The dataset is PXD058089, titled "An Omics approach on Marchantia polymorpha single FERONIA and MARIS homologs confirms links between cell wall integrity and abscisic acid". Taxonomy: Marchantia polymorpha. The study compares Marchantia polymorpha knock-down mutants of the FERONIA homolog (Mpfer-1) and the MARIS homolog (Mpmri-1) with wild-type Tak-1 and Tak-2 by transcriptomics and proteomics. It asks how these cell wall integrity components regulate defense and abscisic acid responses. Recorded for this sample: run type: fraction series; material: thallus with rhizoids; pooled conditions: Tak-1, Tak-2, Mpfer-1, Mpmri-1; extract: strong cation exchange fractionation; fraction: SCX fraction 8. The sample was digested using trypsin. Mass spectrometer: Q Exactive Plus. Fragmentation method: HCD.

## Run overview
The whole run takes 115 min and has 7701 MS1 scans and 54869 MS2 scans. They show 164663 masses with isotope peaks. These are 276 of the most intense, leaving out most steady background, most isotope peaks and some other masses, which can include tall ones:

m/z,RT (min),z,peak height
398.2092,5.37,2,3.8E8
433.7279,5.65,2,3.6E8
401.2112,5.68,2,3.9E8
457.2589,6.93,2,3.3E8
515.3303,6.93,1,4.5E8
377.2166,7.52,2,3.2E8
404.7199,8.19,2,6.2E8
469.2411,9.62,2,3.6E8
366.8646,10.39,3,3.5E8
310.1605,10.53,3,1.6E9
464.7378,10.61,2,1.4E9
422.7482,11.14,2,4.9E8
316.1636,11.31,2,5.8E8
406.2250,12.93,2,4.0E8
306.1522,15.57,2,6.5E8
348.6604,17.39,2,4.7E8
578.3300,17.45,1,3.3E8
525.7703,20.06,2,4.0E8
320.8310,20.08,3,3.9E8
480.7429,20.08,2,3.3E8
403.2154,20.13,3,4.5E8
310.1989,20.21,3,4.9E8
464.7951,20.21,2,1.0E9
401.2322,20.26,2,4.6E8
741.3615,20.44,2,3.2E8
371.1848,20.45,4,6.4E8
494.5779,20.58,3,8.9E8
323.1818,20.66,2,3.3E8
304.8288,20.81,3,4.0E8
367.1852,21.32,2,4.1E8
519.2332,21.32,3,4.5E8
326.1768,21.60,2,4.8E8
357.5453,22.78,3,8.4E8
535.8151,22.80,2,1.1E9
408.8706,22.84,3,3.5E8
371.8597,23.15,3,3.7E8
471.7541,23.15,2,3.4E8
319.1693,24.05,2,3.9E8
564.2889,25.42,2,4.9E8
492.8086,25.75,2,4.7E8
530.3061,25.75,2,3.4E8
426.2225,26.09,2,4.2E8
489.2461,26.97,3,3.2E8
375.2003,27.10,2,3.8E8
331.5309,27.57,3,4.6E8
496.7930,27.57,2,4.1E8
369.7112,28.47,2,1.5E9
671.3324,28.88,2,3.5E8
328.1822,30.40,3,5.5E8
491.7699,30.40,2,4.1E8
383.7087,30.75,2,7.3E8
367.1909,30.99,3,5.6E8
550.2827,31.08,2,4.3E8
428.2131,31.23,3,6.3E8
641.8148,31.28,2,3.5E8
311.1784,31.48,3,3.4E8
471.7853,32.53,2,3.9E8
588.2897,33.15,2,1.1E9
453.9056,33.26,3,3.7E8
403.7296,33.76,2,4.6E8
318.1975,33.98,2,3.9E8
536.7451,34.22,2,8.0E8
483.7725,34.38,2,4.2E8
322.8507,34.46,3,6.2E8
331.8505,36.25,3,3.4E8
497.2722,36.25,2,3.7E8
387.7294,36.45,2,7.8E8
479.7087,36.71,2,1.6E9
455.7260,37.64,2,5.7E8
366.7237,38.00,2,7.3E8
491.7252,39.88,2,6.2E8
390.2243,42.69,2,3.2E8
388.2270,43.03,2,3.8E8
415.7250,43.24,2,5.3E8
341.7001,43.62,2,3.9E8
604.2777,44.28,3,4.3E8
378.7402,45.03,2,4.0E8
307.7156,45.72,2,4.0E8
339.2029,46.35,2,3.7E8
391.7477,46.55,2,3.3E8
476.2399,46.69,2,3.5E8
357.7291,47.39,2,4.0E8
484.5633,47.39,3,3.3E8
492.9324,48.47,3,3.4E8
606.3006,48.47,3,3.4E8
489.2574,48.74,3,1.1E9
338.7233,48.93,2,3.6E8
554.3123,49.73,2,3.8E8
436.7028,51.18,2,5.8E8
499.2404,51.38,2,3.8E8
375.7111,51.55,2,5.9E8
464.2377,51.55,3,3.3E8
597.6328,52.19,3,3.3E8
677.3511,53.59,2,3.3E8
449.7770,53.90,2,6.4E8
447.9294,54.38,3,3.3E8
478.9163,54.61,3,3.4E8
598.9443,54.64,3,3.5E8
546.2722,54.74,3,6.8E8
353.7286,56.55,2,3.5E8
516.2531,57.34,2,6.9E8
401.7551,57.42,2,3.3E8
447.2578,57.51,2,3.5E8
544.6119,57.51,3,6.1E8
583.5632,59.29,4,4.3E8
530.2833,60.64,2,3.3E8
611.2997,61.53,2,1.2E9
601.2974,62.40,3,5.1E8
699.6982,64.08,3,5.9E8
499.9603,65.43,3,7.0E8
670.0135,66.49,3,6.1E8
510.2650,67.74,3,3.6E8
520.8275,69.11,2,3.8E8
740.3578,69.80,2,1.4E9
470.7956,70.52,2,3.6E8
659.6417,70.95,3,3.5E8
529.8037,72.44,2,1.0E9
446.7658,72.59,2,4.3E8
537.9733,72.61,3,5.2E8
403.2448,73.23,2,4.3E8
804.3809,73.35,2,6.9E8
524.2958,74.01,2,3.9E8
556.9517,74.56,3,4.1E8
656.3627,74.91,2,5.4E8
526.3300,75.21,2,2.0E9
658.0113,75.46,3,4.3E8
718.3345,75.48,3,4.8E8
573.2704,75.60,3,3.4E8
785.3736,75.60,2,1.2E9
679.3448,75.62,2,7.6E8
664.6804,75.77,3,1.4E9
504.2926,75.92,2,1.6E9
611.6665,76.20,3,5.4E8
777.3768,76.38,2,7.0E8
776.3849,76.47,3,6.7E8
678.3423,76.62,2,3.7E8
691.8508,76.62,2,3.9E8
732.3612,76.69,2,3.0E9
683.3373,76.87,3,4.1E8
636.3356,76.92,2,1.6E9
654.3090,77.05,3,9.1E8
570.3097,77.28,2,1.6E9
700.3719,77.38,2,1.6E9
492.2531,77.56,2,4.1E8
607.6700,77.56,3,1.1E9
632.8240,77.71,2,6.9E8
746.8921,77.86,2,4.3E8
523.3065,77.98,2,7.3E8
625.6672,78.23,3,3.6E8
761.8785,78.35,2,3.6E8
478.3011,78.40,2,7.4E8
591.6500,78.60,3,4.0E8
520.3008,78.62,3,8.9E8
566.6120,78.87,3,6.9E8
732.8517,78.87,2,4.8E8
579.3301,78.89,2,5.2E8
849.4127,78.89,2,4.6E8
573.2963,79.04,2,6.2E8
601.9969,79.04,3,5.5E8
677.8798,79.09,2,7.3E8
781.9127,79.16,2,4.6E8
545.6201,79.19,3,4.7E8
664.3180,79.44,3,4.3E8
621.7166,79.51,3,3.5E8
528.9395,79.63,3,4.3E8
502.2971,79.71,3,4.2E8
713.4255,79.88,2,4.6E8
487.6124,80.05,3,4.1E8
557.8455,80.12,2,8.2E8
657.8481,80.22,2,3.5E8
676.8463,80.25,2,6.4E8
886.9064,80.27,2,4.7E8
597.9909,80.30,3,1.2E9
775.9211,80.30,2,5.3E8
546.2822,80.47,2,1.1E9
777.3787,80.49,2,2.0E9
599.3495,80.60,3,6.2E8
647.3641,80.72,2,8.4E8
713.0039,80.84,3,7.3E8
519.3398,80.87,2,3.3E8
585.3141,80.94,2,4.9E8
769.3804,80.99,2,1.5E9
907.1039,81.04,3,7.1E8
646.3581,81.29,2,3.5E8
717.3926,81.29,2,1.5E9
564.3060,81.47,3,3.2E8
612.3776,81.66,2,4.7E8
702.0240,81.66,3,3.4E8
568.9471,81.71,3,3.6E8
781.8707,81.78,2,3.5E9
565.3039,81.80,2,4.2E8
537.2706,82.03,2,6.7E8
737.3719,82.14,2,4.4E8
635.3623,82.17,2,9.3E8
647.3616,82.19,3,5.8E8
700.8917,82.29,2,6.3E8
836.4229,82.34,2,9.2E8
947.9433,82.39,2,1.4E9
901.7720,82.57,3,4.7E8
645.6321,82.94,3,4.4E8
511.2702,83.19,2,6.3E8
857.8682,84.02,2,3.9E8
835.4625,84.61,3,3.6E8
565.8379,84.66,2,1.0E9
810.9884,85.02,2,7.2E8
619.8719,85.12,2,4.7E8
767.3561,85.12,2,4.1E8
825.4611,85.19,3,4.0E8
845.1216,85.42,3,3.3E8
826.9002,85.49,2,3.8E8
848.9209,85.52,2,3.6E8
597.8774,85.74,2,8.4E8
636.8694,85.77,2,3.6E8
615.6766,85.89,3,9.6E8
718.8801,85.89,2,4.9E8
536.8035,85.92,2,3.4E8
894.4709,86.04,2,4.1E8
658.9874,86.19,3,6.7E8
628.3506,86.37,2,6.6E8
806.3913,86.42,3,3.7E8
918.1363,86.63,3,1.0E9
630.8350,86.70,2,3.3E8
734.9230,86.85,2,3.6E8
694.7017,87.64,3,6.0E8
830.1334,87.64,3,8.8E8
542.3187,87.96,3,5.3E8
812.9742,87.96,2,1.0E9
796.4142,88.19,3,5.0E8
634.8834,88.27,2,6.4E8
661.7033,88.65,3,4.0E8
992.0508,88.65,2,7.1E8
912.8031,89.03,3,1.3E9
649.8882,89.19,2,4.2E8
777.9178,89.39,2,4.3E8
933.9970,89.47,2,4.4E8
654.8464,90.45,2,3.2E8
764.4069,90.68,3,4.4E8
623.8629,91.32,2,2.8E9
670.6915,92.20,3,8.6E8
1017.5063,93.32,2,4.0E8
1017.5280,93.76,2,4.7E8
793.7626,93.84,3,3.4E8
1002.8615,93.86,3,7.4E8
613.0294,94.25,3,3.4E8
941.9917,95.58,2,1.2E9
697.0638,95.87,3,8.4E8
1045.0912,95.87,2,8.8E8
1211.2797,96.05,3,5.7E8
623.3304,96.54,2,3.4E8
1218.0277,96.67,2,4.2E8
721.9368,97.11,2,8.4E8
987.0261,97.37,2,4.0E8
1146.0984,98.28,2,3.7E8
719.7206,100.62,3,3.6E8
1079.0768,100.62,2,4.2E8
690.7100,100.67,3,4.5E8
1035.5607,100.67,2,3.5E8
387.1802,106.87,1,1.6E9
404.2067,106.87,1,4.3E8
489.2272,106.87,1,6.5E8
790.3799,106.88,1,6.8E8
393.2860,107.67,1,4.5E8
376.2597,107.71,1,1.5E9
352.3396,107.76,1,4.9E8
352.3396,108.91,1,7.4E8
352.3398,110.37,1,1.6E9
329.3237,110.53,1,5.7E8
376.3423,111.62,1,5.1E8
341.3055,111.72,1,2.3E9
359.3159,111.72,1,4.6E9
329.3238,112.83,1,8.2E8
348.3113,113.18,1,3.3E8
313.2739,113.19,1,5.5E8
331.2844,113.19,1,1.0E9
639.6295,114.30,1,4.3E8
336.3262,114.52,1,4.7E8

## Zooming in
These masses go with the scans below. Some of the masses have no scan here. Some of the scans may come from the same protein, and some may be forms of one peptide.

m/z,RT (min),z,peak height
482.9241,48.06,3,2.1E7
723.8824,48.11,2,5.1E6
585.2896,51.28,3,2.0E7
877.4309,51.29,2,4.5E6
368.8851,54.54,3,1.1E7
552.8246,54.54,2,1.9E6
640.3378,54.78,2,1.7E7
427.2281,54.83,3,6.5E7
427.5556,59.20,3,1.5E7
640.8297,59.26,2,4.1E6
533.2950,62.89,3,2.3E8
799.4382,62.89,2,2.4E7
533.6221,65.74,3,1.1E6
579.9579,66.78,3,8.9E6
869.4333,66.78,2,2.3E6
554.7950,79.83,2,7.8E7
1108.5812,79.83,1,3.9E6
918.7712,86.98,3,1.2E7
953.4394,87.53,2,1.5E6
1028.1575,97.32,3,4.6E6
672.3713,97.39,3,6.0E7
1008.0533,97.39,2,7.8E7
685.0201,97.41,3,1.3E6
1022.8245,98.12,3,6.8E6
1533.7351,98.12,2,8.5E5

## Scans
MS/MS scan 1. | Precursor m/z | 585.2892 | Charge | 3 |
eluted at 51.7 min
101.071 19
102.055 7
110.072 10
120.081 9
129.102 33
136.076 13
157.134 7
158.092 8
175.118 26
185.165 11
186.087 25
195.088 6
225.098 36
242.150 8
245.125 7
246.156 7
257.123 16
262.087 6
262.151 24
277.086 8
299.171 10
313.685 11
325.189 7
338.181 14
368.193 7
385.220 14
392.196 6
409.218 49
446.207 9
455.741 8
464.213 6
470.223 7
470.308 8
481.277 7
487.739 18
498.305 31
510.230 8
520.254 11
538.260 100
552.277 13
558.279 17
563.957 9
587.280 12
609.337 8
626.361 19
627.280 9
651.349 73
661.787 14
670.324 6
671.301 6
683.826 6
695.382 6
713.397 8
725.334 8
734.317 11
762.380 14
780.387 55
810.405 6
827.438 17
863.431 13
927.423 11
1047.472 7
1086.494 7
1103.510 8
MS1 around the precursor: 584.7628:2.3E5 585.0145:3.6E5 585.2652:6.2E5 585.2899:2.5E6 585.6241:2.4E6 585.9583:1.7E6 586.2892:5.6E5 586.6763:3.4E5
ID: KANALQSNM[Oxidation]ELEFSR, probability 99%
Source protein: aconitate hydratase (AXG93_1409s1050, A0A176WHX0)
Ion assignments: 101.07 is immonium Q; 102.06 is immonium E; 120.08 is immonium F; 158.09 is y1-NH3; 175.12 is y1; 186.09 is AN internal; 242.15 is LQ internal; 245.13 is y2-NH3; 257.12 is ANA internal; 262.09 is NM[Oxidation] internal; 262.15 is y2; 277.09 is M[Oxidation]E internal; 299.17 is NAL internal; 313.69 is b6++; 368.19 is b4-NH3; 385.22 is b4; 392.20 is y3-NH3; 409.22 is y3; 464.21 is y7++; 470.31 is a5; 481.28 is b5-NH3; 487.74 is b9++; 498.31 is b5; 520.25 is y4-H2O; 538.26 is y4; 563.96 is p-CH4SO+++; 609.34 is b6-NH3; 626.36 is b6; 651.35 is y5; 695.38 is b7-H2O; 713.40 is b7; 762.38 is y6-H2O; 780.39 is y6; 810.41 is b8-NH3; 827.44 is b8; 927.42 is y7; 1086.49 is b10-NH3; 1103.51 is b10

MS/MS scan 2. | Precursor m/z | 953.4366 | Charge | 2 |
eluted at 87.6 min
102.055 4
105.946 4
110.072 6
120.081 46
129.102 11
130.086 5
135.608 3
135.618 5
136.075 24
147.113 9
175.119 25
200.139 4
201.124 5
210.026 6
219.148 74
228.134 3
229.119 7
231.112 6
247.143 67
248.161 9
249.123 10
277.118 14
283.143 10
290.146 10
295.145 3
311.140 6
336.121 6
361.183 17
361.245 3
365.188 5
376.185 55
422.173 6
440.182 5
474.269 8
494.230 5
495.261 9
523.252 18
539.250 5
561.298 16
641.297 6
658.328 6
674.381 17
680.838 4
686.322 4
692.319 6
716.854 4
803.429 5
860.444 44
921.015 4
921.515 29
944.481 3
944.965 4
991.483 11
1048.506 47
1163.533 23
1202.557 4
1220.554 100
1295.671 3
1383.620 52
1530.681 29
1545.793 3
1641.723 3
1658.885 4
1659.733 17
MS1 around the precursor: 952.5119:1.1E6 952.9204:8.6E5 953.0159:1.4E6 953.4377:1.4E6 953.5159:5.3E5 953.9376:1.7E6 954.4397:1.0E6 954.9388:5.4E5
ID: FVEFYGDGMGELSLADR, probability 99%
Source protein: aconitate hydratase (AXG93_1409s1050, A0A176WHX0)
Ion assignments: 102.06 is immonium E; 120.08 is immonium F; 136.08 is immonium Y; 175.12 is y1; 201.12 is LS internal; 219.15 is a2; 229.12 is VE internal; 247.14 is b2; 249.12 is EF-CO internal; 277.12 is EF internal; 283.14 is FY-CO internal; 290.15 is y2; 311.14 is FY internal; 336.12 is YGD internal; 361.18 is y3; 376.19 is b3; 422.17 is EFY-H2O internal; 440.18 is EFY internal; 474.27 is y4; 495.26 is a4; 523.25 is b4; 539.25 is VEFY internal; 561.30 is y5; 674.38 is y6; 686.32 is b5; 692.32 is y13++; 803.43 is y7; 860.44 is y8; 991.48 is y9; 1048.51 is y10; 1163.53 is y11; 1202.56 is y12-H2O; 1220.55 is y12; 1383.62 is y13; 1530.68 is y14; 1641.72 is y15-H2O; 1659.73 is y15

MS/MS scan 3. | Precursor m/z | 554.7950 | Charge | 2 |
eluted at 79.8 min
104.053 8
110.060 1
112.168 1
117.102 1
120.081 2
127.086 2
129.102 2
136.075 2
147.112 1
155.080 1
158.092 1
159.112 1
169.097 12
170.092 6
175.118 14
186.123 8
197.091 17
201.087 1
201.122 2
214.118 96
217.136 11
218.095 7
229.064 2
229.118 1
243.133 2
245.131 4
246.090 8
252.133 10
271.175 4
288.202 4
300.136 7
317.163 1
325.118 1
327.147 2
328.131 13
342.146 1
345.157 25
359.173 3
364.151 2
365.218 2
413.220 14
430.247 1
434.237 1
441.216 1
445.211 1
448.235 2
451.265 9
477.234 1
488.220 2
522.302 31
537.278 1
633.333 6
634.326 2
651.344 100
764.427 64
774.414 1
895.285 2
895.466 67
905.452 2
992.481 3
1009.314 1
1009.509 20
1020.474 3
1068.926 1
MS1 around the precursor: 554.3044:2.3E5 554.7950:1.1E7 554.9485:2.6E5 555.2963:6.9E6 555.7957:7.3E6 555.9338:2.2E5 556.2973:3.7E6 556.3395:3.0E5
ID: VNMIEAYLR, probability 99%
Source protein: aconitate hydratase (AXG93_1409s1050, A0A176WHX0)
Ion assignments: 104.05 is immonium M; 136.08 is immonium Y; 158.09 is y1-NH3; 175.12 is y1; 186.12 is a2; 197.09 is b2-NH3; 201.09 is EA internal; 214.12 is b2; 217.14 is MI-CO internal; 218.10 is NM-CO internal; 243.13 is IE internal; 245.13 is MI internal; 246.09 is NM internal; 271.18 is y2-NH3; 288.20 is y2; 317.16 is a3; 327.15 is b3-H2O; 328.13 is b3-NH3; 345.16 is b3; 359.17 is NMI internal; 364.15 is EAY internal; 434.24 is y3-NH3; 441.22 is b4-NH3; 445.21 is MIEA internal; 448.24 is y7++; 451.27 is y3; 477.23 is IEAY internal; 522.30 is y4; 633.33 is y5-H2O; 651.34 is y5; 764.43 is y6; 895.47 is y7; 992.48 is y8-NH3; 1009.51 is y8

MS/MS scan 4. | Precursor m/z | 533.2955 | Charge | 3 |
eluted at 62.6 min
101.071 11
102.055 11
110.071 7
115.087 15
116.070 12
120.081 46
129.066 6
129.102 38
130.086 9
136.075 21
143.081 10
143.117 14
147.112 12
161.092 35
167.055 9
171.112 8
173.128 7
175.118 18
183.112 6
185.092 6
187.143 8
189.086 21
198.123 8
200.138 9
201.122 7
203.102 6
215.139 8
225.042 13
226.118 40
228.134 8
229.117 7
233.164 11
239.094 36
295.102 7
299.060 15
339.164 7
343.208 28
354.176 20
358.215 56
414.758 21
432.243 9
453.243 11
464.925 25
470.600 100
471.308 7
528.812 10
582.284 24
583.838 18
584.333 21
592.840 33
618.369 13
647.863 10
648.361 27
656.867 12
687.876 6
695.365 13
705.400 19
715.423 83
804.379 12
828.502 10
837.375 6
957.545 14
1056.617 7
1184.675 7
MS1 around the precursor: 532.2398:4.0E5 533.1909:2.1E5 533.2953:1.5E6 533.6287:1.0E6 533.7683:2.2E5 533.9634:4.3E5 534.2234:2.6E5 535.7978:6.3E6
ID: TSPQQVEIPFKPAR, probability 99%
Source protein: aconitate hydratase (AXG93_1409s1050, A0A176WHX0)
Ion assignments: 101.07 is immonium Q; 102.06 is immonium E; 120.08 is immonium F; 161.09 is a2; 175.12 is y1; 185.09 is SP internal; 189.09 is b2; 198.12 is PQ-CO internal; 200.14 is QV-CO internal; 201.12 is VE-CO internal; 226.12 is PQ internal; 228.13 is QV internal; 229.12 is VE internal; 343.21 is y3; 354.18 is PQQ internal; 358.22 is y6++; 414.76 is y7++; 453.24 is PQQV internal; 470.60 is y12+++; 471.31 is y4; 528.81 is y9++; 582.28 is PQQVE internal; 583.84 is y10-H2O++; 584.33 is y10-NH3++; 592.84 is y10++; 618.37 is y5; 647.86 is y11-H2O++; 648.36 is y11-NH3++; 656.87 is y11++; 695.37 is PQQVEI internal; 705.40 is y12++; 715.42 is y6; 828.50 is y7; 957.55 is y8; 1056.62 is y9; 1184.68 is y10

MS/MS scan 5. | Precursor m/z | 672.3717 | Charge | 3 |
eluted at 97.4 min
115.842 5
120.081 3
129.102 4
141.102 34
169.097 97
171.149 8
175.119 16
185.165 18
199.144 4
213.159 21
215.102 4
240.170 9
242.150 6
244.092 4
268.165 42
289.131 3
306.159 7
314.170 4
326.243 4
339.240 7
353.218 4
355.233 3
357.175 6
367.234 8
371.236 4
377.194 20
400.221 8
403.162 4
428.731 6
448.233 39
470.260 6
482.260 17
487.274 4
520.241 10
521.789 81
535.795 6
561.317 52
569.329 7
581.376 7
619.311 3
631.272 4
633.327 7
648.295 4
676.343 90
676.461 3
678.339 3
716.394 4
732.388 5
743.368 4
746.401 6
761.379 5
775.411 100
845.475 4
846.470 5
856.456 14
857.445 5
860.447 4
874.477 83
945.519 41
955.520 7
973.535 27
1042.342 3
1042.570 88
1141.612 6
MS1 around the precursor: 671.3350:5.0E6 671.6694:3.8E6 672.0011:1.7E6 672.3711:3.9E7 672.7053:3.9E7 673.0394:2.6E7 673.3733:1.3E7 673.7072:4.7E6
ID: VLLQDFTGVPAVVDLAAMR, probability 99%
Source protein: aconitate hydratase (AXG93_1409s1050, A0A176WHX0)
Ion assignments: 120.08 is immonium F; 141.10 is PA-CO internal; 169.10 is PA internal; 171.15 is VV-CO internal; 175.12 is y1; 185.17 is a2; 199.14 is VV internal; 213.16 is b2; 215.10 is VD internal; 242.15 is LQ internal; 244.09 is QD internal; 268.17 is VPA internal; 289.13 is y2-NH3; 306.16 is y2; 314.17 is VVD internal; 326.24 is b3; 355.23 is LLQ internal; 357.18 is LQD internal; 367.23 is VPAV internal; 377.19 is y3; 448.23 is y4; 470.26 is LLQD internal; 482.26 is PAVVD internal; 521.79 is y10++; 561.32 is y5; 569.33 is b5; 676.34 is y6; 716.39 is b6; 775.41 is y7; 856.46 is b8-H2O; 857.45 is b8-NH3; 945.52 is y9; 955.52 is b9-H2O; 973.54 is b9; 1042.57 is y10

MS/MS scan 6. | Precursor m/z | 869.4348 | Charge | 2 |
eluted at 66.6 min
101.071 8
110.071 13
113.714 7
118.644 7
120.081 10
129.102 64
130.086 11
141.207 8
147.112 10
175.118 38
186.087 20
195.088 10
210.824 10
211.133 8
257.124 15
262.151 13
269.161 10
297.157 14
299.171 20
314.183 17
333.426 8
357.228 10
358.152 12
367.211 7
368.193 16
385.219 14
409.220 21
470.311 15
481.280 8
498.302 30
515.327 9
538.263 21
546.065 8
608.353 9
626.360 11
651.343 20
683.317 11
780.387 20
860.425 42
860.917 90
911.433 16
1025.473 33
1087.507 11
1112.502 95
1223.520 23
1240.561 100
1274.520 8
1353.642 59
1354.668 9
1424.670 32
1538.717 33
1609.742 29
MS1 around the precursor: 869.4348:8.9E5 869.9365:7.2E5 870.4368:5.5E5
Compared with scan 1, the neutral mass is about 15.99 Da lighter. Shared peaks include scan 1's b5, b6, y1, y2, y3, y4, y5 and y6. Shifted by that mass: scan 1's b10 to 1087.51, y7 to 911.43.
ID: KANALQSNMELEFSR, probability 99%
Source protein: aconitate hydratase (AXG93_1409s1050, A0A176WHX0)
Ion assignments: 101.07 is immonium Q; 120.08 is immonium F; 175.12 is y1; 186.09 is AN internal; 257.12 is ANA internal; 262.15 is y2; 297.16 is b3-NH3; 299.17 is NAL internal; 314.18 is b3; 367.21 is b4-H2O; 368.19 is b4-NH3; 385.22 is b4; 409.22 is y3; 470.31 is a5; 481.28 is b5-NH3; 498.30 is b5; 538.26 is y4; 608.35 is b6-H2O; 626.36 is b6; 651.34 is y5; 780.39 is y6; 860.43 is p-H2O++; 860.92 is p-NH3++; 911.43 is y7; 1025.47 is y8; 1087.51 is b10; 1112.50 is y9; 1223.52 is y10-NH3; 1240.56 is y10; 1353.64 is y11; 1424.67 is y12; 1538.72 is y13; 1609.74 is y14

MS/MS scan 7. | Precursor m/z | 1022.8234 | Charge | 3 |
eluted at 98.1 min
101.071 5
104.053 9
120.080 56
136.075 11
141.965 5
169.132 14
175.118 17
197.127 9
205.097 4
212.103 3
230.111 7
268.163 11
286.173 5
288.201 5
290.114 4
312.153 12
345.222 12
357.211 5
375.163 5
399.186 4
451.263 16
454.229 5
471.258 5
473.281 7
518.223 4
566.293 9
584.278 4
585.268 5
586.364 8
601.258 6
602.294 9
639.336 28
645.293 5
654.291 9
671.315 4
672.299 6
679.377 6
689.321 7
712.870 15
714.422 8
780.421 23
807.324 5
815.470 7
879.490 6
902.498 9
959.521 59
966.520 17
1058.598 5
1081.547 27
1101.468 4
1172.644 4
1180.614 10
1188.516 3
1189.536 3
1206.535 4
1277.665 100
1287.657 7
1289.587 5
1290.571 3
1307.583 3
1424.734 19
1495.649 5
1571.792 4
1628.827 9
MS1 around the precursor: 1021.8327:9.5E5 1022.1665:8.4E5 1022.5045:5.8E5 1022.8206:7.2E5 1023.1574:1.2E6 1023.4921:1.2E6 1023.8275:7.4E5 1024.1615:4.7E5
ID: ATIANMSPEYGATMGFFPVDSVTLDYLR, probability 99%
Source protein: aconitate hydratase (AXG93_1409s1050, A0A176WHX0)
Ion assignments: 104.05 is immonium M; 120.08 is immonium F; 136.08 is immonium Y; 169.13 is PV-CO internal; 175.12 is y1; 197.13 is PV internal; 205.10 is GF internal; 212.10 is GAT-H2O internal; 230.11 is GAT internal; 268.16 is b3-H2O; 286.17 is b3; 288.20 is y2; 290.11 is TMG internal; 312.15 is PVD internal; 357.21 is b4; 399.19 is PVDS internal; 451.26 is y3; 454.23 is b5-NH3; 471.26 is b5; 518.22 is PEYGA internal; 566.29 is y4; 584.28 is b6-H2O; 585.27 is b6-NH3; 602.29 is b6; 639.34 is y11++; 671.32 is b7-H2O; 672.30 is b7-NH3; 679.38 is y5; 689.32 is b7; 712.87 is y12++; 780.42 is y6; 879.49 is y7; 966.52 is y8; 1081.55 is y9; 1180.61 is y10; 1188.52 is b12-H2O; 1206.54 is b12; 1277.67 is y11; 1289.59 is b13-H2O; 1290.57 is b13-NH3; 1307.58 is b13; 1424.73 is y12; 1495.65 is b15; 1571.79 is y13; 1628.83 is y14

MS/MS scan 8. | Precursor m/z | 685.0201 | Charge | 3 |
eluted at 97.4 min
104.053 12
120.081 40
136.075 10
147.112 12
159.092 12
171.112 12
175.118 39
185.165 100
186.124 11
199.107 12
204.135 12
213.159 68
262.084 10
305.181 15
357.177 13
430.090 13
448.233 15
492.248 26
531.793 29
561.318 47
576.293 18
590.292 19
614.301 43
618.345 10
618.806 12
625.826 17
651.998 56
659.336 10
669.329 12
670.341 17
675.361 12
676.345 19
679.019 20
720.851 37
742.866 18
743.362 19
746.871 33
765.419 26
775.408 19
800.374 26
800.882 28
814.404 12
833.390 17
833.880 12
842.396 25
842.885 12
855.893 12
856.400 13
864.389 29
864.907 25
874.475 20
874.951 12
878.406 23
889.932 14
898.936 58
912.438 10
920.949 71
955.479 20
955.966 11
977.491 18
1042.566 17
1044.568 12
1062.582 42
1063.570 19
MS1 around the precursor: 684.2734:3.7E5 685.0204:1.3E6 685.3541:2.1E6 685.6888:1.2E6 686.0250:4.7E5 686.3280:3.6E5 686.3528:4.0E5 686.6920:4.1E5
ID: unidentified

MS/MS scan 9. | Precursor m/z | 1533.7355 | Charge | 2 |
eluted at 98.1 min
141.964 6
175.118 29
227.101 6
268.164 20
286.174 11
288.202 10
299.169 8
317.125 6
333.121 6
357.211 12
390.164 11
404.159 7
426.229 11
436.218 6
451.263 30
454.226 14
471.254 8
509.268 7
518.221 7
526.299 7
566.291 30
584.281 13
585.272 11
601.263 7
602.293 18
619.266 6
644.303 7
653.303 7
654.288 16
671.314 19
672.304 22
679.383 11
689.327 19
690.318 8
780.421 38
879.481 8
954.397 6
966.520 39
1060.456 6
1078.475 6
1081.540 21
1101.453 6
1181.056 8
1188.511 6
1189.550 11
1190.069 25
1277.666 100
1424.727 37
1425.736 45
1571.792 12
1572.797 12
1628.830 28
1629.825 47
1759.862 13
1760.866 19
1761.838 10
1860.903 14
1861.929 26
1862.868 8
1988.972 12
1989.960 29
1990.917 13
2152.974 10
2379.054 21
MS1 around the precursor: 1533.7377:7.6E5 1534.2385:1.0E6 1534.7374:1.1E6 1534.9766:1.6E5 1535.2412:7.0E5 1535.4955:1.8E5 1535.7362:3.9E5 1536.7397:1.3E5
Same neutral mass as scan 7, at another charge and at about the same time. Shared peaks include scan 7's y6, y7, y8, y9, y11, y12, y13 and y14.
ID: ATIANMSPEYGATMGFFPVDSVTLDYLR, probability 99%
Source protein: aconitate hydratase (AXG93_1409s1050, A0A176WHX0)
Ion assignments: 175.12 is y1; 227.10 is PE internal; 268.16 is b3-H2O; 286.17 is b3; 288.20 is y2; 299.17 is IAN internal; 317.13 is ANM internal; 333.12 is NMS internal; 357.21 is b4; 390.16 is PEY internal; 404.16 is ANMS internal; 451.26 is y3; 454.23 is b5-NH3; 471.25 is b5; 518.22 is PEYGA internal; 566.29 is y4; 584.28 is b6-H2O; 585.27 is b6-NH3; 602.29 is b6; 619.27 is PEYGAT internal; 671.31 is b7-H2O; 672.30 is b7-NH3; 679.38 is y5; 689.33 is b7; 780.42 is y6; 879.48 is y7; 966.52 is y8; 1060.46 is b10-H2O; 1078.48 is b10; 1081.54 is y9; 1181.06 is y21-NH3++; 1188.51 is b12-H2O; 1189.55 is y21++; 1277.67 is y11; 1424.73 is y12; 1425.74 is y12 M+1; 1571.79 is y13; 1572.80 is y13 M+1; 1628.83 is y14; 1629.83 is y14 M+1; 1759.86 is y15; 1760.87 is y15 M+1; 1860.90 is y16; 1988.97 is y18

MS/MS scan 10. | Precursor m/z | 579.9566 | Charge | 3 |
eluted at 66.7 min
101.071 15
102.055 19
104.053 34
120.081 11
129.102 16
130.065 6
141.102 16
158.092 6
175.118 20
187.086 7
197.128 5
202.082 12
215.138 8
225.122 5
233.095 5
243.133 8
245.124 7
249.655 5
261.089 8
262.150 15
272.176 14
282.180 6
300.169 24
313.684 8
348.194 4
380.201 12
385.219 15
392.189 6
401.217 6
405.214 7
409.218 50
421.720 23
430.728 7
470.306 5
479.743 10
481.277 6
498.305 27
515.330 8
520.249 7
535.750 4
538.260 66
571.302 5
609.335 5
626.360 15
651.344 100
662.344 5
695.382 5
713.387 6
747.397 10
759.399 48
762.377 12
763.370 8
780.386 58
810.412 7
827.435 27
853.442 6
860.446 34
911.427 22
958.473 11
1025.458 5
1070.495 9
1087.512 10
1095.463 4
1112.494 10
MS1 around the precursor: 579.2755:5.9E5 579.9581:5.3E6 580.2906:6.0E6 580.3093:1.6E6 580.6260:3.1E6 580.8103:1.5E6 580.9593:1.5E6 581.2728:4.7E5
Same neutral mass as scan 6, at another charge and at about the same time. Recurring here: that scan's y1, y2, y3, y4, y5, y6, y7 and y9.
ID: KANALQSNMELEFSR, probability 99%
Source protein: aconitate hydratase (AXG93_1409s1050, A0A176WHX0)
Ion assignments: 101.07 is immonium Q; 102.06 is immonium E; 104.05 is immonium M; 120.08 is immonium F; 158.09 is y1-NH3; 175.12 is y1; 202.08 is SN internal; 215.14 is EL-CO internal; 225.12 is EL-H2O internal; 233.10 is ME-CO internal; 243.13 is EL internal; 245.12 is y2-NH3; 249.66 is b5++; 261.09 is ME internal; 262.15 is y2; 313.68 is b6++; 348.19 is b7-H2O++; 385.22 is b4; 392.19 is y3-NH3; 405.21 is b8-H2O++; 409.22 is y3; 470.31 is a5; 479.74 is b9++; 481.28 is b5-NH3; 498.31 is b5; 520.25 is y4-H2O; 535.75 is b10-NH3++; 538.26 is y4; 609.34 is b6-NH3; 626.36 is b6; 651.34 is y5; 695.38 is b7-H2O; 713.39 is b7; 762.38 is y6-H2O; 780.39 is y6; 810.41 is b8-NH3; 827.44 is b8; 911.43 is y7; 958.47 is b9; 1070.50 is b10-NH3; 1087.51 is b10; 1112.49 is y9

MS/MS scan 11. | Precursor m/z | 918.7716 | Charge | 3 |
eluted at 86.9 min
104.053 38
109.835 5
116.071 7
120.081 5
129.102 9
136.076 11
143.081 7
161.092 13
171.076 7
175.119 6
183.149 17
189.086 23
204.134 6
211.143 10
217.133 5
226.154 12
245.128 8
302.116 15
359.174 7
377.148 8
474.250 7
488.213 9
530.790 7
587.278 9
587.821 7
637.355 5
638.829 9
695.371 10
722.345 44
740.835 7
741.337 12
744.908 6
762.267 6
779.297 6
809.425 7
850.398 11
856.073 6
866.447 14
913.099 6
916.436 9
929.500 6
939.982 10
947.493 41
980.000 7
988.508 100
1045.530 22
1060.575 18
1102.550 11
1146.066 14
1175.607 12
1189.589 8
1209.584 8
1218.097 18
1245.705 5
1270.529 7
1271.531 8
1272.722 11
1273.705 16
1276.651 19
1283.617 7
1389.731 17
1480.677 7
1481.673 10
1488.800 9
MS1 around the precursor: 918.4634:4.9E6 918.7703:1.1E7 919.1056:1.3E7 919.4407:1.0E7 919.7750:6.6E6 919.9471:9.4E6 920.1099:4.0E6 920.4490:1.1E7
ID: STMGSSNNPFNEVLTDLPKPGGGSYGK, probability 99%
Source protein: aconitate hydratase (AXG93_1409s1050, A0A176WHX0)
Ion assignments: 104.05 is immonium M; 120.08 is immonium F; 129.10 is y1-H2O; 136.08 is immonium Y; 161.09 is a2; 171.08 is b2-H2O; 183.15 is LP-CO internal; 189.09 is b2; 204.13 is y2; 211.14 is LP internal; 217.13 is PF-CO internal; 226.15 is PK internal; 245.13 is PF internal; 302.12 is b3-H2O; 377.15 is b4; 474.25 is y10++; 488.21 is PFNE internal; 530.79 is y11++; 587.28 is PFNEV internal; 638.83 is y13++; 695.37 is y14++; 722.35 is y8; 744.91 is y15++; 762.27 is b8-NH3; 779.30 is b8; 809.43 is y16++; 856.07 is y25+++; 866.45 is y17++; 913.10 is p-NH3+++; 939.98 is y18++; 947.49 is y10; 980.00 is y19-NH3++; 988.51 is y19++; 1045.53 is y20++; 1060.58 is y11; 1102.55 is y21++; 1146.07 is y22++; 1175.61 is y12; 1189.59 is y23++; 1209.58 is y24-NH3++; 1218.10 is y24++; 1276.65 is y13; 1283.62 is y25++; 1389.73 is y14; 1488.80 is y15

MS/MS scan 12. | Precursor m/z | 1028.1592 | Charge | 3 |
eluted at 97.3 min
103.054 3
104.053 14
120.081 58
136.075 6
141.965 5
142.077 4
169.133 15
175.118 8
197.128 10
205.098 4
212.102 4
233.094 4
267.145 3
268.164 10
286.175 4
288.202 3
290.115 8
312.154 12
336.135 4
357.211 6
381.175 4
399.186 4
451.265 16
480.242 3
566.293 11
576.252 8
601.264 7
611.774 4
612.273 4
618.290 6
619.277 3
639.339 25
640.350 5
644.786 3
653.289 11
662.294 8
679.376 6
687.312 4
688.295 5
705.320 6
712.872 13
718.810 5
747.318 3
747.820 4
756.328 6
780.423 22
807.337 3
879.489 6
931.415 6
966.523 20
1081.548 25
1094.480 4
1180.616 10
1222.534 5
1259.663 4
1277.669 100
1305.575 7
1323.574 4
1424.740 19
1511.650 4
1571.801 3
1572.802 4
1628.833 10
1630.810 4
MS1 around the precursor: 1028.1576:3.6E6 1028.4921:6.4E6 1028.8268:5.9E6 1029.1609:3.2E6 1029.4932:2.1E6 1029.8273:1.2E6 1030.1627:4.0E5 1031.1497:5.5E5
Compared with scan 9, the neutral mass is about 16.00 Da heavier. Shared peaks include scan 9's y6, y7, y8, y9, y11, y12, y13 and y14. Moved by the same mass: scan 9's b6 to 618.29, b7 to 705.32, b10 to 1094.48.
ID: ATIANM[Oxidation]SPEYGATMGFFPVDSVTLDYLR, probability 99%
Source protein: aconitate hydratase (AXG93_1409s1050, A0A176WHX0)
Ion assignments: 104.05 is immonium M; 120.08 is immonium F; 136.08 is immonium Y; 169.13 is PV-CO internal; 175.12 is y1; 197.13 is PV internal; 205.10 is GF internal; 233.09 is TM internal; 268.16 is b3-H2O; 286.18 is b3; 288.20 is y2; 290.12 is TMG internal; 312.15 is PVD internal; 336.14 is MGF internal; 357.21 is b4; 399.19 is PVDS internal; 451.27 is y3; 566.29 is y4; 601.26 is b6-NH3; 618.29 is b6; 639.34 is y11++; 679.38 is y5; 687.31 is b7-H2O; 688.30 is b7-NH3; 705.32 is b7; 712.87 is y12++; 780.42 is y6; 879.49 is y7; 931.42 is b9; 966.52 is y8; 1081.55 is y9; 1094.48 is b10; 1180.62 is y10; 1222.53 is b12; 1259.66 is y11-H2O; 1277.67 is y11; 1305.58 is b13-H2O; 1323.57 is b13; 1424.74 is y12; 1511.65 is b15; 1571.80 is y13; 1572.80 is y13 M+1; 1628.83 is y14

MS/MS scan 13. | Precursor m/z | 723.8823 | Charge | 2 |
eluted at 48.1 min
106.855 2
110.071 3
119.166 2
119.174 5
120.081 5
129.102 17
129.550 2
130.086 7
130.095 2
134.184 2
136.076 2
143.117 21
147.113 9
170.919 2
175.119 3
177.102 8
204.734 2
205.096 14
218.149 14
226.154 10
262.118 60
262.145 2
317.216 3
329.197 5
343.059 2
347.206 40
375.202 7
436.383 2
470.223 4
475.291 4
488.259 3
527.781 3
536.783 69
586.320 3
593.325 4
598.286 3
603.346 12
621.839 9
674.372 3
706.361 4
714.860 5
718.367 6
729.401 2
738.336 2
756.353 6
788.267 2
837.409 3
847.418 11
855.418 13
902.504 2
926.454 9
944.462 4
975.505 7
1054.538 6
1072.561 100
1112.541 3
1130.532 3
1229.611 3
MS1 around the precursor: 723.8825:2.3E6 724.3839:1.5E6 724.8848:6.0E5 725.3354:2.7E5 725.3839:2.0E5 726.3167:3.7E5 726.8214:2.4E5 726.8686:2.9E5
ID: GFGIPKEDQGTVAK, probability 99%
Source protein: aconitate hydratase (AXG93_1409s1050, A0A176WHX0)
Ion assignments: 120.08 is immonium F; 129.10 is y1-H2O; 130.09 is y1-NH3; 147.11 is y1; 177.10 is a2; 205.10 is b2; 218.15 is y2; 226.15 is PK internal; 262.12 is b3; 317.22 is y3; 347.21 is a4; 375.20 is b4; 470.22 is PKED internal; 475.29 is y5; 488.26 is y9++; 527.78 is y10-H2O++; 536.78 is y10++; 586.32 is y6-NH3; 593.33 is y11++; 598.29 is PKEDQ internal; 603.35 is y6; 621.84 is y12++; 718.37 is y7; 729.40 is b7; 847.42 is y8; 975.51 is y9; 1054.54 is y10-H2O; 1072.56 is y10; 1112.54 is b11-H2O; 1130.53 is b11; 1229.61 is b12

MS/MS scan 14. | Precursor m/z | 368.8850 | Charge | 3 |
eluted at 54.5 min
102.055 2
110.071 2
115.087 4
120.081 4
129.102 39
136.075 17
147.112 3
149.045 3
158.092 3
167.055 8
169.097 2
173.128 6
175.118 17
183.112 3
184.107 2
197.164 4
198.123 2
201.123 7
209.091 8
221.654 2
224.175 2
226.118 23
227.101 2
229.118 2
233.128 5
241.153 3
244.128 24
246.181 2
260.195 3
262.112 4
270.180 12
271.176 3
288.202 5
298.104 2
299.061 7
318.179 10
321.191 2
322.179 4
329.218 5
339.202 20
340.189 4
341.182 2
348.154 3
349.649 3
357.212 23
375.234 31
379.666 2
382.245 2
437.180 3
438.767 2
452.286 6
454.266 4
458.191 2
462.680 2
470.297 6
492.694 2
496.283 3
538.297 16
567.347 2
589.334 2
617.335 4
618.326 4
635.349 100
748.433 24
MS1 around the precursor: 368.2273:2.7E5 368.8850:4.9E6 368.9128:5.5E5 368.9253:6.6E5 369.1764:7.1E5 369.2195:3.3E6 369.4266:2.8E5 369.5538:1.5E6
ID: IDKLPYSIR, probability 99%
Source protein: aconitate hydratase (AXG93_1409s1050, A0A176WHX0)
Ion assignments: 136.08 is immonium Y; 158.09 is y1-NH3; 175.12 is y1; 201.12 is a2; 229.12 is b2; 244.13 is DK internal; 271.18 is y2-NH3; 288.20 is y2; 318.18 is y5++; 329.22 is a3; 339.20 is b3-H2O; 340.19 is b3-NH3; 348.15 is PYS internal; 357.21 is b3; 375.23 is y3; 438.77 is y7++; 452.29 is b4-H2O; 454.27 is DKLP internal; 470.30 is b4; 496.28 is y8++; 538.30 is y4; 567.35 is b5; 617.34 is y5-H2O; 618.33 is y5-NH3; 635.35 is y5; 748.43 is y6

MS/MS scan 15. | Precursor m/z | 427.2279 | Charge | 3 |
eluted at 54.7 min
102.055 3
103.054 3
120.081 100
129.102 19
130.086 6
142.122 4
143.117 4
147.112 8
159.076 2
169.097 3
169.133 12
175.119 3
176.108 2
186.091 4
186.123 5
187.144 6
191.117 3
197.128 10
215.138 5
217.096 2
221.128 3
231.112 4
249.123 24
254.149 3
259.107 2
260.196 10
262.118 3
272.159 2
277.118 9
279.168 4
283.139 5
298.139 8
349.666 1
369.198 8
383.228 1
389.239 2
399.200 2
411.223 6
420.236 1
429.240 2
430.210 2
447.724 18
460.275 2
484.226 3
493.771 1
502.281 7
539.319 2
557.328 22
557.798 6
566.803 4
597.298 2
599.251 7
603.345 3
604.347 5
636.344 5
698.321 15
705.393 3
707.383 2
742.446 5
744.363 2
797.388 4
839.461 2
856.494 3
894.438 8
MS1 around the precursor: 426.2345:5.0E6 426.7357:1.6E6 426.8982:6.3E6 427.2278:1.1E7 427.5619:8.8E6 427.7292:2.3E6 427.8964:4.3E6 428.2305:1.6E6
ID: FEFNGKPAELK, probability 99%
Source protein: aconitate hydratase (AXG93_1409s1050, A0A176WHX0)
Ion assignments: 102.06 is immonium E; 120.08 is immonium F; 129.10 is y1-H2O; 130.09 is y1-NH3; 147.11 is y1; 169.10 is PA internal; 186.12 is GK internal; 249.12 is a2; 259.11 is b2-H2O; 260.20 is y2; 262.12 is FN internal; 277.12 is b2; 279.17 is y5++; 298.14 is PAE internal; 389.24 is y3; 411.22 is PAEL internal; 420.24 is y8-NH3++; 460.28 is y4; 493.77 is y9-NH3++; 502.28 is y9++; 539.32 is y5-H2O; 557.33 is y5; 557.80 is y10-H2O++; 566.80 is y10++; 742.45 is y7; 839.46 is y8-NH3; 856.49 is y8

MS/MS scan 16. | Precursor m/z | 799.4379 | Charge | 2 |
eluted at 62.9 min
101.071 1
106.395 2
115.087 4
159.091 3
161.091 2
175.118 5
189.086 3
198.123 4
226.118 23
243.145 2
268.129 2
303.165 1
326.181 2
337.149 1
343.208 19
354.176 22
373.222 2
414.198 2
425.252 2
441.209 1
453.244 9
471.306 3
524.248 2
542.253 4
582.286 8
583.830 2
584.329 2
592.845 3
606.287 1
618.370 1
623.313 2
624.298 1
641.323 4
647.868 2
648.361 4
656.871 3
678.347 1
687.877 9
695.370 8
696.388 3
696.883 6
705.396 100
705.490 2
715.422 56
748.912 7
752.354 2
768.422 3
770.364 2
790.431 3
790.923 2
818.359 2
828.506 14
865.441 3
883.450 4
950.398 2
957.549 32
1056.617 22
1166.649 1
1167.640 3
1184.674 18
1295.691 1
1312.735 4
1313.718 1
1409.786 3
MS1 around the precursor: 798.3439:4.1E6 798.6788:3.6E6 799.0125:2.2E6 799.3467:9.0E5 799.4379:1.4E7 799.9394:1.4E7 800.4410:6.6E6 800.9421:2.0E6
The same neutral mass as scan 4, in a different charge state and at about the same time. Shared peaks include that scan's y6, y7, y8, y9, y10, y10++, y11++ and y12++.
ID: TSPQQVEIPFKPAR, probability 99%
Source protein: aconitate hydratase (AXG93_1409s1050, A0A176WHX0)
Ion assignments: 101.07 is immonium Q; 161.09 is a2; 175.12 is y1; 189.09 is b2; 198.12 is PQ-CO internal; 226.12 is PQ internal; 268.13 is b3-H2O; 326.18 is y3-NH3; 343.21 is y3; 354.18 is PQQ internal; 373.22 is PFK internal; 414.20 is b4; 441.21 is SPQQ internal; 453.24 is PQQV internal; 471.31 is y4; 524.25 is b5-H2O; 542.25 is b5; 582.29 is PQQVE internal; 583.83 is y10-H2O++; 584.33 is y10-NH3++; 592.85 is y10++; 618.37 is y5; 623.31 is b6-H2O; 624.30 is b6-NH3; 641.32 is b6; 647.87 is y11-H2O++; 648.36 is y11-NH3++; 656.87 is y11++; 695.37 is PQQVEI internal; 696.39 is y12-H2O++; 696.88 is y12-NH3++; 705.40 is y12++; 715.42 is y6; 748.91 is y13++; 752.35 is b7-H2O; 770.36 is b7; 790.43 is p-H2O++; 790.92 is p-NH3++; 828.51 is y7; 865.44 is b8-H2O; 883.45 is b8; 957.55 is y8; 1056.62 is y9; 1167.64 is y10-NH3; 1184.67 is y10; 1312.74 is y11; 1409.79 is y12

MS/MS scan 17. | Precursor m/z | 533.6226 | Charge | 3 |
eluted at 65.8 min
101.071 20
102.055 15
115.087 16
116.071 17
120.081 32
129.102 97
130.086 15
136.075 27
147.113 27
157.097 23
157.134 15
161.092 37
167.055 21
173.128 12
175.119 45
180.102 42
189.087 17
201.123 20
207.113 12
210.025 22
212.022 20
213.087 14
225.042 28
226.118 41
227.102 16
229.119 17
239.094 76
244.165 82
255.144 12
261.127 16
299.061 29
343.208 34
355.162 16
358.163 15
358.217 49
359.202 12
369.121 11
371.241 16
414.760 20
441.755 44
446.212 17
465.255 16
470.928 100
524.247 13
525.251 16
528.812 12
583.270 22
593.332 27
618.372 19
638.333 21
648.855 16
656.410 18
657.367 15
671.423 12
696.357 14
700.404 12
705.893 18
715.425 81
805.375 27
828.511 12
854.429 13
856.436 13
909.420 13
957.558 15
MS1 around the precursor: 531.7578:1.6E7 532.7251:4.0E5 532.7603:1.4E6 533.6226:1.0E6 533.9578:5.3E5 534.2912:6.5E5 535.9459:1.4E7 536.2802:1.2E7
Relative to scan 4, this peptide measures about 0.98 Da heavier. Shared peaks include scan 4's y3, y5, y6, y6++, y7, y7++, y8 and y9++. Shifted by that mass, divided by the ion's charge: scan 4's y10++ to 593.33, y11++ to 657.37, y12++ to 705.89, y12+++ to 470.93.
ID: TSPQQ[Deamidated]VEIPFKPAR, probability 85%; else TSPQ[Deamidated]QVEIPFKPAR, probability 10%
Source protein: aconitate hydratase (AXG93_1409s1050, A0A176WHX0)
Ion assignments, taking the likeliest candidate: 101.07 is immonium Q; 102.06 is immonium E; 120.08 is immonium F; 161.09 is a2; 175.12 is y1; 189.09 is b2; 343.21 is y3; 355.16 is PQQ[Deamidated] internal; 358.16 is Q[Deamidated]VE internal; 358.22 is y6++; 414.76 is y7++; 470.93 is y12+++; 528.81 is y9++; 583.27 is PQQ[Deamidated]VE internal; 593.33 is y10++; 618.37 is y5; 648.86 is y11-NH3++; 657.37 is y11++; 696.36 is PQQ[Deamidated]VEI internal; 705.89 is y12++; 715.43 is y6; 828.51 is y7; 957.56 is y8

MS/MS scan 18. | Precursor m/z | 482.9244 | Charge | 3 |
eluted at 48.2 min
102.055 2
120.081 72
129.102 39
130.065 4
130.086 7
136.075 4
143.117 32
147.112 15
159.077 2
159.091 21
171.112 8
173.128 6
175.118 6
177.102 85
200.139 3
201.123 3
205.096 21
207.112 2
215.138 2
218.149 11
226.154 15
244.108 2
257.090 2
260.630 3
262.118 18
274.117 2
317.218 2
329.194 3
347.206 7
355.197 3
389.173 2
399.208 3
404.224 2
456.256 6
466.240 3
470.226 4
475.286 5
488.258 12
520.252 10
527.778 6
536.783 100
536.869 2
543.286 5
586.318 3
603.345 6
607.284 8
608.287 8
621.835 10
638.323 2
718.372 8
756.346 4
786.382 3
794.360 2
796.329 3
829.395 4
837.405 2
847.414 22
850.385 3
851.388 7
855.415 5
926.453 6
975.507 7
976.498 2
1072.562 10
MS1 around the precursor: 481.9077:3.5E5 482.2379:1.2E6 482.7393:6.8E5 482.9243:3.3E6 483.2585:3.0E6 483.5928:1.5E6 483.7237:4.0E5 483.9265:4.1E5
Same neutral mass as scan 13, in a different charge state and at about the same time. The peaks in common include that scan's y6, y7, y8, y9, y9++, y10, y10++ and y12++.
ID: GFGIPKEDQGTVAK, probability 99%
Source protein: aconitate hydratase (AXG93_1409s1050, A0A176WHX0)
Ion assignments: 102.06 is immonium E; 120.08 is immonium F; 129.10 is y1-H2O; 130.09 is y1-NH3; 143.12 is GI-CO internal; 147.11 is y1; 159.08 is GT internal; 171.11 is GI internal; 177.10 is a2; 200.14 is y2-H2O; 201.12 is y2-NH3; 205.10 is b2; 218.15 is y2; 226.15 is PK internal; 244.11 is b3-H2O; 262.12 is b3; 317.22 is y3; 355.20 is PKE internal; 470.23 is PKED internal; 475.29 is y5; 488.26 is y9++; 527.78 is y10-H2O++; 536.78 is y10++; 586.32 is y6-NH3; 603.35 is y6; 621.84 is y12++; 718.37 is y7; 829.40 is y8-H2O; 847.41 is y8; 975.51 is y9; 1072.56 is y10

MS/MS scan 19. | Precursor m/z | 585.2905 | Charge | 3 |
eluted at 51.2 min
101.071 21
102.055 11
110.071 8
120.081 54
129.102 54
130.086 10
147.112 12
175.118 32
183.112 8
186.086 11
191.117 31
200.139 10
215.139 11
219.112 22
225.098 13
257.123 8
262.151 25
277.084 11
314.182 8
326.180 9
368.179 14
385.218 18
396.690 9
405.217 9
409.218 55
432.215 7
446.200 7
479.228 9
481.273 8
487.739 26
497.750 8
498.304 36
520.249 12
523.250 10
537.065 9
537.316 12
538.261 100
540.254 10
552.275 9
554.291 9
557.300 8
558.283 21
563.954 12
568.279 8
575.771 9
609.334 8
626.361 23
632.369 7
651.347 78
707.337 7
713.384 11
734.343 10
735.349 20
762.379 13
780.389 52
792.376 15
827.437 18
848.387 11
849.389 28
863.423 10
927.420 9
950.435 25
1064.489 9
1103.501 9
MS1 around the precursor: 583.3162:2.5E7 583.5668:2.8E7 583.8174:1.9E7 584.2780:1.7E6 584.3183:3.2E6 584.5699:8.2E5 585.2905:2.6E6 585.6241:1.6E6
The same precursor as scan 1. Shared peaks include that scan's b9++, y1, y2, y3, y4, y5, y6 and y7.
ID: KANALQSNM[Oxidation]ELEFSR, probability 99%
Source protein: aconitate hydratase (AXG93_1409s1050, A0A176WHX0)
Ion assignments: 101.07 is immonium Q; 102.06 is immonium E; 120.08 is immonium F; 175.12 is y1; 183.11 is b2-NH3; 186.09 is AN internal; 200.14 is b2; 257.12 is ANA internal; 262.15 is y2; 277.08 is M[Oxidation]E internal; 314.18 is b3; 326.18 is y5++; 385.22 is b4; 405.22 is b8-H2O++; 409.22 is y3; 479.23 is b9-NH3++; 481.27 is b5-NH3; 487.74 is b9++; 498.30 is b5; 520.25 is y4-H2O; 538.26 is y4; 563.95 is p-CH4SO+++; 609.33 is b6-NH3; 626.36 is b6; 651.35 is y5; 762.38 is y6-H2O; 780.39 is y6; 827.44 is b8; 863.42 is y7-CH4SO; 927.42 is y7

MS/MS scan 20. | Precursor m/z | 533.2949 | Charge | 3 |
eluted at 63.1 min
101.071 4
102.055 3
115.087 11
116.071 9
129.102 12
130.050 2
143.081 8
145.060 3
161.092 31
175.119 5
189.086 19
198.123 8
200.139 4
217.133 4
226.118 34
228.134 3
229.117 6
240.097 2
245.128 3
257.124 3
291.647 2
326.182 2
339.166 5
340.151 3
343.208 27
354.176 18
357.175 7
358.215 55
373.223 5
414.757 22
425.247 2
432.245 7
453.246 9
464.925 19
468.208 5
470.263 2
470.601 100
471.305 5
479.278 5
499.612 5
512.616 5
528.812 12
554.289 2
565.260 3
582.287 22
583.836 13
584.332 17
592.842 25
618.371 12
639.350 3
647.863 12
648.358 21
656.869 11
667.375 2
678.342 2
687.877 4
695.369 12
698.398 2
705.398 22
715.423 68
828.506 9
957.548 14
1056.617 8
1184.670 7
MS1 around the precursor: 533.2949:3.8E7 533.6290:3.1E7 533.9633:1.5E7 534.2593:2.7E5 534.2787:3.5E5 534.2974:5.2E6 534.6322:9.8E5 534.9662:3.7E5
The same neutral mass as scan 16, at another charge and at about the same time. The peaks in common include scan 16's y6, y7, y8, y9, y10, y10++, y11++ and y12++.
ID: TSPQQVEIPFKPAR, probability 99%
Source protein: aconitate hydratase (AXG93_1409s1050, A0A176WHX0)
Ion assignments: 101.07 is immonium Q; 102.06 is immonium E; 161.09 is a2; 175.12 is y1; 189.09 is b2; 198.12 is PQ-CO internal; 200.14 is QV-CO internal; 217.13 is PF-CO internal; 226.12 is PQ internal; 228.13 is QV internal; 229.12 is VE internal; 245.13 is PF internal; 257.12 is QQ internal; 326.18 is y3-NH3; 339.17 is QVE-H2O internal; 343.21 is y3; 354.18 is PQQ internal; 357.18 is QVE internal; 358.22 is y6++; 373.22 is PFK internal; 414.76 is y7++; 453.25 is PQQV internal; 470.60 is y12+++; 471.31 is y4; 479.28 is y8++; 499.61 is y13+++; 528.81 is y9++; 582.29 is PQQVE internal; 583.84 is y10-H2O++; 584.33 is y10-NH3++; 592.84 is y10++; 618.37 is y5; 647.86 is y11-H2O++; 648.36 is y11-NH3++; 656.87 is y11++; 695.37 is PQQVEI internal; 698.40 is y6-NH3; 705.40 is y12++; 715.42 is y6; 828.51 is y7; 957.55 is y8; 1056.62 is y9; 1184.67 is y10

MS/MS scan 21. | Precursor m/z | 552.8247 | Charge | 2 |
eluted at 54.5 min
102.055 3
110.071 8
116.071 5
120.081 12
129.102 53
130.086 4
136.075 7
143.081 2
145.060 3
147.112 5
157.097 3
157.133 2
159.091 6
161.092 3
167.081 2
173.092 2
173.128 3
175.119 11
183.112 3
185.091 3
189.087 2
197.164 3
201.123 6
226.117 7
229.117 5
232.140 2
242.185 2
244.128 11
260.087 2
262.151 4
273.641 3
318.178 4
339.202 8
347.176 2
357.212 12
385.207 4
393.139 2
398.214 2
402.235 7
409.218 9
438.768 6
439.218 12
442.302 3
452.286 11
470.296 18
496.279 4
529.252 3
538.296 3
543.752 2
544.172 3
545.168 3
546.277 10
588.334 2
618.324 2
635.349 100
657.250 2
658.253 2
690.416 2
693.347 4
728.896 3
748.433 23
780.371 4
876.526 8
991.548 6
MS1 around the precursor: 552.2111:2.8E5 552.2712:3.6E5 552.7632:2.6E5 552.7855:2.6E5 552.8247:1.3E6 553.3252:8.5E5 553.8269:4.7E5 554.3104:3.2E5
The same neutral mass as scan 14, in a different charge state and at about the same time. The peaks in common include scan 14's b4, y1, y4, y5, y5++, y6, y7++ and y8++.
ID: IDKLPYSIR, probability 99%
Source protein: aconitate hydratase (AXG93_1409s1050, A0A176WHX0)
Ion assignments: 136.08 is immonium Y; 175.12 is y1; 201.12 is a2; 229.12 is b2; 242.19 is KL internal; 244.13 is DK internal; 318.18 is y5++; 339.20 is b3-H2O; 357.21 is b3; 438.77 is y7++; 442.30 is a4; 452.29 is b4-H2O; 470.30 is b4; 496.28 is y8++; 538.30 is y4; 618.32 is y5-NH3; 635.35 is y5; 748.43 is y6; 876.53 is y7; 991.55 is y8

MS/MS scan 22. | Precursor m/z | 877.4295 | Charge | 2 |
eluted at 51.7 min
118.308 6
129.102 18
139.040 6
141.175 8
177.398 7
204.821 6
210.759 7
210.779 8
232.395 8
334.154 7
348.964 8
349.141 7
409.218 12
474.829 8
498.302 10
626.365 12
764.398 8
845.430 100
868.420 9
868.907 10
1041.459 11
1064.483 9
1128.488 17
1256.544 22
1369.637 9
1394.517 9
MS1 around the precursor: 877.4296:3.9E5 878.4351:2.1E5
The same neutral mass as scan 1, in a different charge state and at about the same time. Recurring here: that scan's b5, b6 and y3.
ID: KANALQSNM[Oxidation]ELEFSR, probability 90%
Source protein: aconitate hydratase (AXG93_1409s1050, A0A176WHX0)
Ion assignments: 409.22 is y3; 498.30 is b5; 626.37 is b6; 845.43 is p-CH4SO++; 868.42 is p-H2O++; 868.91 is p-NH3++; 1041.46 is y8; 1128.49 is y9; 1256.54 is y10; 1369.64 is y11

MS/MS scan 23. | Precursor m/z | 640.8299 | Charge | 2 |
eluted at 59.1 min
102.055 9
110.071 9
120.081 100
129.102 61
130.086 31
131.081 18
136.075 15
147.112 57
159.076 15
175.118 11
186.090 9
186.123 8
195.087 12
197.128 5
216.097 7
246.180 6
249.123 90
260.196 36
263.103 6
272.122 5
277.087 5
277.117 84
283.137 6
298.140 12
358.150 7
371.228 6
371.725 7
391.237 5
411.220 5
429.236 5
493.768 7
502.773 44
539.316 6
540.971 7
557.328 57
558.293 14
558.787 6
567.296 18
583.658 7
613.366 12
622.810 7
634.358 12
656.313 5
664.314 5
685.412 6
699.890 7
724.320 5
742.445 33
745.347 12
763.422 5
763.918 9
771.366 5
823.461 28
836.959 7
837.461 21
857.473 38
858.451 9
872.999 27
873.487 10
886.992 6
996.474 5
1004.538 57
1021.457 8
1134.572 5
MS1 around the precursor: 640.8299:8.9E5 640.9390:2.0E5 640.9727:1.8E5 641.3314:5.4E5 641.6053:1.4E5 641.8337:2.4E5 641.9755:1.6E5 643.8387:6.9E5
Against scan 15, the neutral mass is about 0.98 Da heavier. The peaks in common include that scan's b2, y1, y2, y5 and y7. Moved by the same mass, divided by the ion's charge: that scan's y8 to 857.47, y9++ to 502.77, y10++ to 567.30.
ID: FEFN[Deamidated]GKPAELK, probability 99%
Source protein: aconitate hydratase (AXG93_1409s1050, A0A176WHX0)
Ion assignments: 102.06 is immonium E; 120.08 is immonium F; 129.10 is y1-H2O; 130.09 is y1-NH3; 147.11 is y1; 186.12 is GK internal; 249.12 is a2; 260.20 is y2; 263.10 is FN[Deamidated] internal; 277.12 is b2; 298.14 is PAE internal; 371.23 is y3-H2O; 371.73 is y7++; 411.22 is PAEL internal; 429.24 is y8++; 493.77 is y9-H2O++; 502.77 is y9++; 539.32 is y5-H2O; 557.33 is y5; 558.29 is y10-H2O++; 567.30 is y10++; 742.45 is y7; 857.47 is y8; 1004.54 is y9; 1021.46 is b9

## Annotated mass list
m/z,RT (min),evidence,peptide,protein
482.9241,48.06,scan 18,GFGIPKEDQGTVAK,aconitate hydratase (A0A176WHX0)
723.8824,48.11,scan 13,GFGIPKEDQGTVAK,aconitate hydratase (A0A176WHX0)
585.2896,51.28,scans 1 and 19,KANALQSNM[Oxidation]ELEFSR,aconitate hydratase (A0A176WHX0)
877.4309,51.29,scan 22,KANALQSNM[Oxidation]ELEFSR,aconitate hydratase (A0A176WHX0)
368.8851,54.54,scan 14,IDKLPYSIR,aconitate hydratase (A0A176WHX0)
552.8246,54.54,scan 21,IDKLPYSIR,aconitate hydratase (A0A176WHX0)
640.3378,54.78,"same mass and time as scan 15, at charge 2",FEFNGKPAELK,aconitate hydratase (A0A176WHX0)
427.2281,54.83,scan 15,FEFNGKPAELK,aconitate hydratase (A0A176WHX0)
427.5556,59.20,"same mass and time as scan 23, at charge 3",FEFN[Deamidated]GKPAELK,aconitate hydratase (A0A176WHX0)
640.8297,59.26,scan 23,FEFN[Deamidated]GKPAELK,aconitate hydratase (A0A176WHX0)
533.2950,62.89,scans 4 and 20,TSPQQVEIPFKPAR,aconitate hydratase (A0A176WHX0)
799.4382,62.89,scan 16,TSPQQVEIPFKPAR,aconitate hydratase (A0A176WHX0)
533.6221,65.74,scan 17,TSPQQ[Deamidated]VEIPFKPAR (site uncertain),aconitate hydratase (A0A176WHX0)
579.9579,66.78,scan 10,KANALQSNMELEFSR,aconitate hydratase (A0A176WHX0)
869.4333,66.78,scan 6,KANALQSNMELEFSR,aconitate hydratase (A0A176WHX0)
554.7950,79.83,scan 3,VNMIEAYLR,aconitate hydratase (A0A176WHX0)
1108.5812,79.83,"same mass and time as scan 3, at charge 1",VNMIEAYLR,aconitate hydratase (A0A176WHX0)
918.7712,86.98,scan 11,STMGSSNNPFNEVLTDLPKPGGGSYGK,aconitate hydratase (A0A176WHX0)
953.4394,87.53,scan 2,FVEFYGDGMGELSLADR,aconitate hydratase (A0A176WHX0)
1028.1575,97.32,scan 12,ATIANM[Oxidation]SPEYGATMGFFPVDSVTLDYLR,aconitate hydratase (A0A176WHX0)
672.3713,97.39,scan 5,VLLQDFTGVPAVVDLAAMR,aconitate hydratase (A0A176WHX0)
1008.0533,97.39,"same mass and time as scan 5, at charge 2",VLLQDFTGVPAVVDLAAMR,aconitate hydratase (A0A176WHX0)
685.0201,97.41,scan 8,unassigned,-
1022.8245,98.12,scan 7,ATIANMSPEYGATMGFFPVDSVTLDYLR,aconitate hydratase (A0A176WHX0)
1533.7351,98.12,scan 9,ATIANMSPEYGATMGFFPVDSVTLDYLR,aconitate hydratase (A0A176WHX0)

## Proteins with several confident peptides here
- Scans 1, 2, 3, 4, 5, 6, 7, 9, 10, 11, 12, 13, 14, 15, 16, 17, 18, 19, 20, 21, 22 and 23: 10 peptides of aconitate hydratase (AXG93_1409s1050, A0A176WHX0). These scans cover residues 232-258, 270-278, 307-339, 373-387, 515-559, 568-576 and 639-663 of its 1132 residues.